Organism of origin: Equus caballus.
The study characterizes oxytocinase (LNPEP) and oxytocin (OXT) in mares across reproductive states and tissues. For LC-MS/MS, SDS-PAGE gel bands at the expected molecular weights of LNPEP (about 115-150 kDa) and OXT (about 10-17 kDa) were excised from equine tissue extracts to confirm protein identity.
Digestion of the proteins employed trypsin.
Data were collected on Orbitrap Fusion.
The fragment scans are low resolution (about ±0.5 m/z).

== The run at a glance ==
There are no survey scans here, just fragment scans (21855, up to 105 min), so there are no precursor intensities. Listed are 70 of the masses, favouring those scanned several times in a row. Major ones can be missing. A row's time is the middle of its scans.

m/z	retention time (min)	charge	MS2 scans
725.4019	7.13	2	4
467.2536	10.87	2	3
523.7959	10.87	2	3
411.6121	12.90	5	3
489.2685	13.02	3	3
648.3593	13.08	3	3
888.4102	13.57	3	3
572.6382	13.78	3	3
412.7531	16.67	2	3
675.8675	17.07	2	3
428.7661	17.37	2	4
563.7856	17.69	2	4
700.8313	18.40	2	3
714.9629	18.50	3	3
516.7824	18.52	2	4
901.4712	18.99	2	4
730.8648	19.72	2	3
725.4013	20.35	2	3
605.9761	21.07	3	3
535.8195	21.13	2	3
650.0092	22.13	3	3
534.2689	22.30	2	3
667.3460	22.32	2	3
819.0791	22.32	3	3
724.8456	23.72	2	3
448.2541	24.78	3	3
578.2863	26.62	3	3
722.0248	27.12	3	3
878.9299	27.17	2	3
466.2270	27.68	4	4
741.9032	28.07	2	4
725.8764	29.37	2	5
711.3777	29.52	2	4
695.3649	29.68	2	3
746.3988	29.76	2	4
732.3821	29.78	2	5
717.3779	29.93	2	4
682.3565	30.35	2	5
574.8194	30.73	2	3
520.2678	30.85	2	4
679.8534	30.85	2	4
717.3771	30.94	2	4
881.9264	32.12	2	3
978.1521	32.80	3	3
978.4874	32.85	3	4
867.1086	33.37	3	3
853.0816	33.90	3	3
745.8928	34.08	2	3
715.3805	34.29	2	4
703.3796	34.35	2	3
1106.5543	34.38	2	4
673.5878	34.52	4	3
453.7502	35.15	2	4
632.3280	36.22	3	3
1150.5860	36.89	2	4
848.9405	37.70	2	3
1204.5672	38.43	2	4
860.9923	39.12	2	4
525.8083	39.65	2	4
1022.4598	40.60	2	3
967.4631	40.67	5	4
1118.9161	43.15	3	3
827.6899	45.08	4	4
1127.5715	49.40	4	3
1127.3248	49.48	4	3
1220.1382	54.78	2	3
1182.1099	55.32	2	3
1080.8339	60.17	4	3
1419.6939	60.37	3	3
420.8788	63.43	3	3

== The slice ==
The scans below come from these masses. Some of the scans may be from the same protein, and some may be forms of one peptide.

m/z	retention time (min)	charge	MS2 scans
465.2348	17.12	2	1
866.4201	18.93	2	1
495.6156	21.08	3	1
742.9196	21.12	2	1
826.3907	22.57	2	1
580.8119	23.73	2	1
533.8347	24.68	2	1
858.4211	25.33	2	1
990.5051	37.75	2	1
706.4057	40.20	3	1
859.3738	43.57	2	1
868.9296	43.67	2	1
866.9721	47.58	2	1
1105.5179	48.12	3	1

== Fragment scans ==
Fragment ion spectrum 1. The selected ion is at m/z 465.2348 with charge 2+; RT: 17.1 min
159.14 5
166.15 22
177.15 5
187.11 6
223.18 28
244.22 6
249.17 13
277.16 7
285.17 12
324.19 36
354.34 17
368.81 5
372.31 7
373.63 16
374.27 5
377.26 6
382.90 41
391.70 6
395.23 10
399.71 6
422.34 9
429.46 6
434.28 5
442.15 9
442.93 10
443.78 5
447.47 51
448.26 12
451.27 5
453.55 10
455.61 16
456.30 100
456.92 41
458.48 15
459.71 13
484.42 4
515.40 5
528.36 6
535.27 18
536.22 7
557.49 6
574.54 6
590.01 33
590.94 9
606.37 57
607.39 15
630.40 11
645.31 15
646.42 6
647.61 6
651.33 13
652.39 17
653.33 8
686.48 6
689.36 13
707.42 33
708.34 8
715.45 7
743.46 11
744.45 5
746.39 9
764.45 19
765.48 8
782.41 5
Putative peptide: FHHLATGF (very strong, 99%)
Protein: Ammonium transporter AmtB-like domain-containing protein (A0A5F5PMS7)
Assignments: 456.30 -> p-H2O 2+ | 606.37 -> b5 | 382.90 -> b7 2+ or y7-H2O 2+ | 324.19 -> y3 | 707.42 -> b6 | 223.18 -> y2 | 166.15 -> y1 | 764.45 -> b7 | 535.27 -> b4 | 354.34 -> b6 2+ | 645.31 -> y6 | 607.39 -> b5 isotope | 689.36 -> b6-H2O | 285.17 -> b2 | 395.23 -> y4 | 422.34 -> b3 | 746.39 -> b7-H2O | 765.48 -> b7 isotope | 708.34 -> b6 isotope | 536.22 -> b4 isotope | 377.26 -> y4-H2O | 646.42 -> y6 isotope | 782.41 -> y7

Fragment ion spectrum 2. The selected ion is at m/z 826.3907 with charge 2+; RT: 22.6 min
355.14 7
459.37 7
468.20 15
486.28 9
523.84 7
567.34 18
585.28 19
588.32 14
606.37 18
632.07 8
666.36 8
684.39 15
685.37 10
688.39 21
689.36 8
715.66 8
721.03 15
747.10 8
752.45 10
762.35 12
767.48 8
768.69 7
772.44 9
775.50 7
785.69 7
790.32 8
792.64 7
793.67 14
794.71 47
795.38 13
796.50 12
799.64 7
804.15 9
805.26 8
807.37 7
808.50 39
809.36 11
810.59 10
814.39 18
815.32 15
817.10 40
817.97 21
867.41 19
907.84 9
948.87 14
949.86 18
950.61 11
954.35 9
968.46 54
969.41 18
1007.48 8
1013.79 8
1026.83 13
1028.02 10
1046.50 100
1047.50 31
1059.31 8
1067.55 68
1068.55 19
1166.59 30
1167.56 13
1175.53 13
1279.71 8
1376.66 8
Putative peptide: EGGEIVVTDM(ox)DTIEK (very strong, 99%)
Protein: Ubiquitin-like modifier-activating enzyme 1 (UBA1, A0A9L0SGW6)
Assignments: 1067.55 -> y9 | 968.46 -> y8 | 817.10 -> p-H2O 2+ | 1166.59 -> y10 | 867.41 -> y7 | 585.28 -> b6 | 1068.55 -> y9 isotope | 567.34 -> b6-H2O | 969.41 -> y8 isotope | 684.39 -> b7 | 468.20 -> b5-H2O | 588.32 -> y5-NH3 | 1167.56 -> y10 isotope | 752.45 -> y6 | 486.28 -> b5 | 767.48 -> b8-H2O | 666.36 -> b7-H2O | 1376.66 -> b13 | 1279.71 -> y11 | 355.14 -> b4-H2O

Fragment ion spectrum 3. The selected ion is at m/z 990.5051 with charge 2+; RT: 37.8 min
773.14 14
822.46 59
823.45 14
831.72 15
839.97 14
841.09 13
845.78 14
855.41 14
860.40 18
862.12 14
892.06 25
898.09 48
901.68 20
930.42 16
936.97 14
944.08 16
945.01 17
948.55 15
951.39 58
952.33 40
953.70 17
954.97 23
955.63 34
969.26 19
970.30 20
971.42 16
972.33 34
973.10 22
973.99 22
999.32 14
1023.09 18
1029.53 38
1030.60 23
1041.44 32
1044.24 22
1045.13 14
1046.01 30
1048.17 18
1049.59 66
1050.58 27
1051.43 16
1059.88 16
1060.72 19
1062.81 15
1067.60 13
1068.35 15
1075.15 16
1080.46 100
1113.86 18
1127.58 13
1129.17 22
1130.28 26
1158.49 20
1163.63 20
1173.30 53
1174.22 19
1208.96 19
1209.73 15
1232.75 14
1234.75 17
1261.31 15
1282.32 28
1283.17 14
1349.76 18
Putative peptide: TTEWIDALVEPHQEALK (strong, 90%)
Protein: 3 beta-hydroxysteroid dehydrogenase/Delta 5-->4-isomerase (HSD3B, O46516)
Assignments: 822.46 -> y7 | 951.39 -> y8 | 952.33 -> y8 isotope | 1029.53 -> b9 | 1050.58 -> y9 | 1030.60 -> b9 isotope | 1163.63 -> y10 | 1158.49 -> b10 | 1349.76 -> y12 | 1234.75 -> y11 | 1051.43 -> y9 isotope | 930.42 -> b8 | 823.45 -> y7 isotope

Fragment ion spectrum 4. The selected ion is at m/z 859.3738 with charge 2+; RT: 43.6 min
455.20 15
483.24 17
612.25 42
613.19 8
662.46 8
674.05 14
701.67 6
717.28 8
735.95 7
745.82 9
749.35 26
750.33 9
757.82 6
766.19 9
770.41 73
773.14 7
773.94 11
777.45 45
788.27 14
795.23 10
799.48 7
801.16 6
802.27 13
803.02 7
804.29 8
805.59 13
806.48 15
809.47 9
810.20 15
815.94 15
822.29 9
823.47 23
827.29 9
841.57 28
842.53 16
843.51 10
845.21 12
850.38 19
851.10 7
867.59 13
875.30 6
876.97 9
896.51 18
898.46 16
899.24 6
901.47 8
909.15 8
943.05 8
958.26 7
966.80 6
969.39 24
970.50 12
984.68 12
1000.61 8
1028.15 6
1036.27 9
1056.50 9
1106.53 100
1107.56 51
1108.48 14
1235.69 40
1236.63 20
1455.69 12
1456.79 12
Putative peptide: DM(ox)GYEPLFSWEEAK (very strong, 99%)
Protein: 3 beta-hydroxysteroid dehydrogenase/Delta 5-->4-isomerase (HSD3B, O46516)
Assignments: 1106.53 -> y9 | 1107.56 -> y9 isotope | 612.25 -> b5 | 1235.69 -> y10 | 749.35 -> y6 | 969.39 -> b8 | 1236.63 -> y10 isotope | 850.38 -> p-H2O 2+ | 896.51 -> y7 | 483.24 -> b4 | 455.20 -> a4 | 1456.79 -> y12 isotope | 970.50 -> b8 isotope | 1455.69 -> y12 | 822.29 -> b7 | 750.33 -> y6 isotope | 1056.50 -> b9 | 804.29 -> b7-H2O | 662.46 -> y5 | 613.19 -> b5 isotope

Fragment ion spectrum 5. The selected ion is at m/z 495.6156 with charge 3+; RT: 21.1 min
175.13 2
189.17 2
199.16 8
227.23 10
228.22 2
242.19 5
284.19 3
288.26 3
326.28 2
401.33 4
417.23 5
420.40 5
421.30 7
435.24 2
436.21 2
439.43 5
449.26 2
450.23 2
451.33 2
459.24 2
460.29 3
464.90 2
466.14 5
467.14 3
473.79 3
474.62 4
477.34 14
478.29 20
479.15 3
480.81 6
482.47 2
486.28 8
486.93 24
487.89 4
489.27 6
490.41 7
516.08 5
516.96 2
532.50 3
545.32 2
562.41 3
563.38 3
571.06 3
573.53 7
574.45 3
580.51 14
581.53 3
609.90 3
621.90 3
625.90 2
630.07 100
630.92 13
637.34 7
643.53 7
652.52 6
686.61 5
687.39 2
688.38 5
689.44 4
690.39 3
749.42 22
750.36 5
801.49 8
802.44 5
Putative peptide: LLVEEKEVQEIR (very strong, 99%)
Protein: 3 beta-hydroxysteroid dehydrogenase/Delta 5-->4-isomerase (HSD3B, O46516)
Assignments: 630.07 -> y10 2+ | 580.51 -> y9 2+ | 227.23 -> b2 | 199.16 -> a2 | 417.23 -> y3 | 288.26 -> y2 | 545.32 -> y4 | 175.13 -> y1 | 326.28 -> b3

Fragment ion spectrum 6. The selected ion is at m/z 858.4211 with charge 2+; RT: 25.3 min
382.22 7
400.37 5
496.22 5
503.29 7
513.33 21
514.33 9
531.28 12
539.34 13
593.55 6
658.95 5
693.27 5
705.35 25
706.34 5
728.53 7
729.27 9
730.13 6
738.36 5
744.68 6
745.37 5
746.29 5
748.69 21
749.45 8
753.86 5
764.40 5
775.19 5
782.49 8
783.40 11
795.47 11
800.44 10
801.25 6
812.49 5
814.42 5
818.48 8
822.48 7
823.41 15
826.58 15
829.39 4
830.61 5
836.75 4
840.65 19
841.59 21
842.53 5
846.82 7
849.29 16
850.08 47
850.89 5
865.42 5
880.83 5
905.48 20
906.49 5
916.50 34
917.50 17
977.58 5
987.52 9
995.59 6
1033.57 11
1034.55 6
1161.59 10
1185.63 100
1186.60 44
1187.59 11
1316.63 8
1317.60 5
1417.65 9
Putative peptide: NLATMPTAPSGLQSGDR (strong, 90%)
Protein: Amine oxidase (F6T7X3)
Assignments: 1185.63 -> y12 | 1186.60 -> y12 isotope | 916.50 -> y9 | 513.33 -> b5-H2O | 917.50 -> y9 isotope | 849.29 -> p-H2O 2+ | 531.28 -> b5 | 783.40 -> b8-NH3 | 800.44 -> b8 | 729.27 -> b7 | 987.52 -> y10 | 1417.65 -> y14 | 782.49 -> b8-H2O | 1316.63 -> y13 | 503.29 -> a5 | 382.22 -> b4-H2O | 801.25 -> b8 isotope | 658.95 -> y13 2+ | 1317.60 -> y13 isotope | 400.37 -> b4

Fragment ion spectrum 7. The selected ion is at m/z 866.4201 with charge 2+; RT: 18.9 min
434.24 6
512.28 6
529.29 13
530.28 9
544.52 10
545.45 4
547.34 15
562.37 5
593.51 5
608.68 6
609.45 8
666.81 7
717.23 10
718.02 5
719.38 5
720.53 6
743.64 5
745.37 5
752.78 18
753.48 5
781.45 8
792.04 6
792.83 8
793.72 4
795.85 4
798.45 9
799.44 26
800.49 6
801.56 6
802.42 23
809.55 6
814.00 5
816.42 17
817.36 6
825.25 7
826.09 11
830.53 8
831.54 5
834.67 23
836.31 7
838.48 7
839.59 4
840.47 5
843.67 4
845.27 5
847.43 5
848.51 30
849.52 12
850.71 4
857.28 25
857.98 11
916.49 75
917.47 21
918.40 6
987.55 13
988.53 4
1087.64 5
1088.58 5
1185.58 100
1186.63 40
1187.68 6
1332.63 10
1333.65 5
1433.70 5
Compared with scan 6, this peptide measures about 16.00 Da heavier. Recurring here: that scan's y9, y10 and y12. Shifted by that mass, divided by the ion's charge: that scan's b5 to 547.34, b7 to 745.37, b8 to 816.42, y13 to 1332.63, y13 2+ to 666.81.
Putative peptide: NLATM(ox)PTAPSGLQSGDR (very strong, 99%)
Protein: Amine oxidase (F6T7X3)
Assignments: 1185.58 -> y12 | 916.49 -> y9 | 1186.63 -> y12 isotope | 799.44 -> b8-NH3 | 857.28 -> p-H2O 2+ | 802.42 -> y8-NH3 | 917.47 -> y9 isotope | 752.78 -> y15 2+ | 816.42 -> b8 | 547.34 -> b5 | 529.29 -> b5-H2O | 987.55 -> y10 | 1332.63 -> y13 | 798.45 -> b8-H2O | 666.81 -> y13 2+ | 809.55 -> y16 2+ | 800.49 -> b8-NH3 isotope | 817.36 -> b8 isotope | 434.24 -> y4 | 1088.58 -> y11 | 562.37 -> y5 | 1433.70 -> y14 | 593.51 -> y12 2+ | 745.37 -> b7 | 1333.65 -> y13 isotope | 988.53 -> y10 isotope

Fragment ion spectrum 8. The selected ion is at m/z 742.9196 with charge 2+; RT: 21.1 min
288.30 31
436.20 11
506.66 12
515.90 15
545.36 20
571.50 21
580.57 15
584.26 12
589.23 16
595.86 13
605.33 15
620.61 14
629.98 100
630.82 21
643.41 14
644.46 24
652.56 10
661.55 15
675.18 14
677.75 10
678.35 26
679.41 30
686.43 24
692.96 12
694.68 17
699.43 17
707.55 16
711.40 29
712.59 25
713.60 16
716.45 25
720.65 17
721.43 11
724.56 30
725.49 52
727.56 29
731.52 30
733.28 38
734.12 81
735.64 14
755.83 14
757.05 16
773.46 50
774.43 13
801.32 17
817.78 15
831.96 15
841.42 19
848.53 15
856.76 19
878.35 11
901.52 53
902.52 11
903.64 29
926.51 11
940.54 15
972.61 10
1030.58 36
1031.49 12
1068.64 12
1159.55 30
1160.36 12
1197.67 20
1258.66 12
The same neutral mass as scan 5, in a different charge state and at about the same time. Shared peaks include that scan's y2, y4, y9 2+ and y10 2+.
Putative peptide: LLVEEKEVQEIR (very strong, 99%)
Protein: 3 beta-hydroxysteroid dehydrogenase/Delta 5-->4-isomerase (HSD3B, O46516)
Assignments: 629.98 -> y10 2+ | 734.12 -> p-H2O 2+ | 901.52 -> y7 | 773.46 -> y6 | 1030.58 -> y8 | 288.30 -> y2 | 1159.55 -> y9 | 686.43 -> y11 2+ | 644.46 -> y5 | 1197.67 -> b10 | 545.36 -> y4 | 841.42 -> b7 | 940.54 -> b8 | 515.90 -> y8 2+ | 580.57 -> y9 2+ | 774.43 -> y6 isotope | 1068.64 -> b9 | 1160.36 -> y9 isotope | 1031.49 -> y8 isotope | 584.26 -> b5 | 1258.66 -> y10 | 902.52 -> y7 isotope

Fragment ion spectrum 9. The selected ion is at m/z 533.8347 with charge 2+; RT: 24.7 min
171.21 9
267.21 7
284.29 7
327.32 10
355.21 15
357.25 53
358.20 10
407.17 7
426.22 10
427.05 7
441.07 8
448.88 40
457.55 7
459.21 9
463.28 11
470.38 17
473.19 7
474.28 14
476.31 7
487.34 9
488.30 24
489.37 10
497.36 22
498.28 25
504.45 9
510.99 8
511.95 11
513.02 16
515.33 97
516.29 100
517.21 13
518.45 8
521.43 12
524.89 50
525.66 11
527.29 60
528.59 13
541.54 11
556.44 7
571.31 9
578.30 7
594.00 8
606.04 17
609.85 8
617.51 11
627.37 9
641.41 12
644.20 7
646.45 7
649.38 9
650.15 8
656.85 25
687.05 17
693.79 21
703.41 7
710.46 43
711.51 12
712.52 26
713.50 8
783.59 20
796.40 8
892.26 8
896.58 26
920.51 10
Putative peptide: AVLAANGLPLK (very strong, 99%)
Protein: 3 beta-hydroxysteroid dehydrogenase/Delta 5-->4-isomerase (HSD3B, O46516)
Assignments: 527.29 -> y5 | 357.25 -> y3 | 524.89 -> p-H2O 2+ | 710.46 -> b8 | 448.88 -> y9 2+ | 712.52 -> y7 | 896.58 -> y9 | 783.59 -> y8 | 470.38 -> y4 | 355.21 -> b4 | 641.41 -> y6 | 711.51 -> b8 isotope | 920.51 -> b10 | 426.22 -> b5 | 327.32 -> a4 | 358.20 -> y3 isotope | 171.21 -> b2 | 713.50 -> y7 isotope | 267.21 -> b3-NH3 | 284.29 -> b3

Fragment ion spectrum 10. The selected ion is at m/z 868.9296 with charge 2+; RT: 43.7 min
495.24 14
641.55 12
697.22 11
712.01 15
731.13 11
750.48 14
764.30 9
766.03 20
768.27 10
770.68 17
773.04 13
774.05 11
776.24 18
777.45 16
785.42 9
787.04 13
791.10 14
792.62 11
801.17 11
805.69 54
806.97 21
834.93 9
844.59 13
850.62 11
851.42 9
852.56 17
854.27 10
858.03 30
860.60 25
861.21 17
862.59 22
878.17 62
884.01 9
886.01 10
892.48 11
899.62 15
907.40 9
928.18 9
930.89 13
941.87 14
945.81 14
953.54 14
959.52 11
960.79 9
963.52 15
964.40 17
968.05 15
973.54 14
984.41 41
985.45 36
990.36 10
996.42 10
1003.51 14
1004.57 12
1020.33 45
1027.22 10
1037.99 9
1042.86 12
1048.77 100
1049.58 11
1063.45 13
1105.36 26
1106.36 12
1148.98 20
Putative peptide: AGWSC(cam)LVTGAGGFLGQR (strong, 90%)
Protein: 3 beta-hydroxysteroid dehydrogenase/Delta 5-->4-isomerase (HSD3B, O46516)
Assignments: 805.69 -> y8 | 862.59 -> y9 | 963.52 -> y10 | 1003.51 -> b10

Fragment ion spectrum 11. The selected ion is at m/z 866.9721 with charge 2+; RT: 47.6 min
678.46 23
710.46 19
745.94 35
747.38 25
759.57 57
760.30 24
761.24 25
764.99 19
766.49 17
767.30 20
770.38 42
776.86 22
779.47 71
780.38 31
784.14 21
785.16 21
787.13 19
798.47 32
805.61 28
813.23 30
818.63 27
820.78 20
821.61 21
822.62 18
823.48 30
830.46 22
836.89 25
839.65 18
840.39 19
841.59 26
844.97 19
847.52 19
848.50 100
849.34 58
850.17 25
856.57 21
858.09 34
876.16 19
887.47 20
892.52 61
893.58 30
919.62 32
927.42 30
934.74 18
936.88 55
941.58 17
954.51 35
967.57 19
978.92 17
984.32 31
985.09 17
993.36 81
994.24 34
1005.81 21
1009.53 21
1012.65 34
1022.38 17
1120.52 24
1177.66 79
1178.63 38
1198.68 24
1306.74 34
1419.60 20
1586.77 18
Putative peptide: LTVLEGDILDEQFLK (very strong, 99%)
Protein: 3 beta-hydroxysteroid dehydrogenase/Delta 5-->4-isomerase (HSD3B, O46516)
Assignments: 1177.66 -> y10 | 779.47 -> y6 | 892.52 -> y7 | 1178.63 -> y10 isotope | 954.51 -> b9 | 1306.74 -> y11 | 858.09 -> p-H2O 2+ | 780.38 -> y6 isotope | 823.48 -> b8-H2O | 893.58 -> y7 isotope | 841.59 -> b8 | 1198.68 -> b11 | 1120.52 -> y9 | 710.46 -> y12 2+ or b7-H2O | 1586.77 -> b14

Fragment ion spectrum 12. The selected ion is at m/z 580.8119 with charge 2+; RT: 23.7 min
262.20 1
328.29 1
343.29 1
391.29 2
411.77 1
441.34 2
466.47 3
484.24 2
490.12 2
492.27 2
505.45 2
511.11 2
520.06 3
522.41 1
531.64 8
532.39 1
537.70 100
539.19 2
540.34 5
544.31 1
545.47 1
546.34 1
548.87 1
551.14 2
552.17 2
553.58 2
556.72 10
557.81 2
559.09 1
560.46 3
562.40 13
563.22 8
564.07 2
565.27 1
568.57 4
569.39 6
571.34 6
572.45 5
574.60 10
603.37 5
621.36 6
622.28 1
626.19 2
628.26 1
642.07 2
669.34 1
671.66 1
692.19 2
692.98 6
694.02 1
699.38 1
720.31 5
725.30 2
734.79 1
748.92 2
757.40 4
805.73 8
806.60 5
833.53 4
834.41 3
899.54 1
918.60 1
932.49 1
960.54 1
Putative peptide: LDVLVETESR (strong, 90%)
Protein: Lysosomal alpha-glucosidase (GAA, F6W5W1)
Assignments: 621.36 -> y5 | 540.34 -> b5 | 603.37 -> y5-H2O | 720.31 -> y6 | 833.53 -> y7 | 622.28 -> y5 isotope

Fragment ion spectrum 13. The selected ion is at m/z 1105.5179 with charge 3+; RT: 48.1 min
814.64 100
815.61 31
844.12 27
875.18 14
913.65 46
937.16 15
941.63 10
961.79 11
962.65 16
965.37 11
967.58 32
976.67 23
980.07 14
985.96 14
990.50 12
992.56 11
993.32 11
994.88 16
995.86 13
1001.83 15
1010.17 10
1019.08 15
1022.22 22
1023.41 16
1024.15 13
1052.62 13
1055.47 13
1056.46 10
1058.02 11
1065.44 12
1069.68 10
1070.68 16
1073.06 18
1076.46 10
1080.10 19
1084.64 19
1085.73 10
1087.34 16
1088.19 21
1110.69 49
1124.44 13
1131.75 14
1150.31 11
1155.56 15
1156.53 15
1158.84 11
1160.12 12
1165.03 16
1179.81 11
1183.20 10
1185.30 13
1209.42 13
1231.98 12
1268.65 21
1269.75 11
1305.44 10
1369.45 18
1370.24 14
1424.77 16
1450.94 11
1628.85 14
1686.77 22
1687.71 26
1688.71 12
Putative peptide: APSIQGQFYYISDDTPPQSYDDLTYTLSK isolated at M+1 (moderate, 70%)
Protein: 3 beta-hydroxysteroid dehydrogenase/Delta 5-->4-isomerase (HSD3B, O46516), if the peptide is right
Assignments: 814.64 -> y14 2+ | 913.65 -> y16-H2O 2+ | 844.12 -> b15 2+ | 1687.71 -> b15 isotope | 1686.77 -> b15 | 1268.65 -> b11 | 1080.10 -> y19 2+ | 1155.56 -> b10 | 980.07 -> y17 2+ | 1055.47 -> y9 | 1269.75 -> b11 isotope | 992.56 -> b9 | 1056.46 -> y9 isotope | 1305.44 -> y11

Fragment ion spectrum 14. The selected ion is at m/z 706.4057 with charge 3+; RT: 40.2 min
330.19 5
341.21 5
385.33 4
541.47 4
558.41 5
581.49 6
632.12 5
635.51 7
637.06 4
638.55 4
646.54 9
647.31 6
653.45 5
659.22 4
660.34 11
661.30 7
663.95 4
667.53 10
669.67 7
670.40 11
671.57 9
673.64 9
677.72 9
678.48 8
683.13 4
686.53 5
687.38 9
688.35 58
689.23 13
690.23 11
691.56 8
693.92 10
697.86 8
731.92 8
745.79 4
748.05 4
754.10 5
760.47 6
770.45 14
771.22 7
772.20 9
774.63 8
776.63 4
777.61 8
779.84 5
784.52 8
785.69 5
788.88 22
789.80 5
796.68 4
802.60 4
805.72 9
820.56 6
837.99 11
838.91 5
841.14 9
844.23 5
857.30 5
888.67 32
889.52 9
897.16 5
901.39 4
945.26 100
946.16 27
Putative peptide: VKLTVLEGDILDEQFLKR isolated at M+1 (very strong, 99%)
Protein: 3 beta-hydroxysteroid dehydrogenase/Delta 5-->4-isomerase (HSD3B, O46516)
Assignments: 945.26 -> y16 2+ | 888.67 -> y15 2+ | 788.88 -> y13 2+ | 837.99 -> y14 2+ | 667.53 -> y11 2+ | 731.92 -> y12 2+ | 777.61 -> b14 2+ | 691.56 -> y5 | 820.56 -> y6 | 581.49 -> y9 2+ | 341.21 -> b3 | 541.47 -> b5

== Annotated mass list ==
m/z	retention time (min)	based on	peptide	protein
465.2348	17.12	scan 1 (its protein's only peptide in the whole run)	FHHLATGF	Ammonium transporter AmtB-like domain-containing protein (A0A5F5PMS7) (rests on one peptide)
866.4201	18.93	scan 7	NLATM(ox)PTAPSGLQSGDR	Amine oxidase (F6T7X3)
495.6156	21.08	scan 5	LLVEEKEVQEIR	HSD3B
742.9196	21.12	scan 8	LLVEEKEVQEIR	HSD3B
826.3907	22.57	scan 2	EGGEIVVTDM(ox)DTIEK	UBA1
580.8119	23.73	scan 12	LDVLVETESR	GAA
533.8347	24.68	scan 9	AVLAANGLPLK	HSD3B
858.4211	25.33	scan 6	NLATMPTAPSGLQSGDR	Amine oxidase (F6T7X3)
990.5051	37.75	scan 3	TTEWIDALVEPHQEALK	HSD3B
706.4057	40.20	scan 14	VKLTVLEGDILDEQFLKR isolated at M+1	HSD3B
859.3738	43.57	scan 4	DM(ox)GYEPLFSWEEAK	HSD3B
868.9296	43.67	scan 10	AGWSC(cam)LVTGAGGFLGQR	HSD3B
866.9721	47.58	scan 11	LTVLEGDILDEQFLK	HSD3B
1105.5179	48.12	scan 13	APSIQGQFYYISDDTPPQSYDDLTYTLSK isolated at M+1 (uncertain)	HSD3B, if the peptide is right

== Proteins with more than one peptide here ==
- Scans 3, 4, 5, 8, 9, 10, 11 and 14: 7 peptides of 3 beta-hydroxysteroid dehydrogenase/Delta 5-->4-isomerase (HSD3B, O46516). These scans cover residues 2-18, 22-33, 54-71, 165-175, 337-350 and 353-369 of its 373 residues. Scan 13 may belong here too.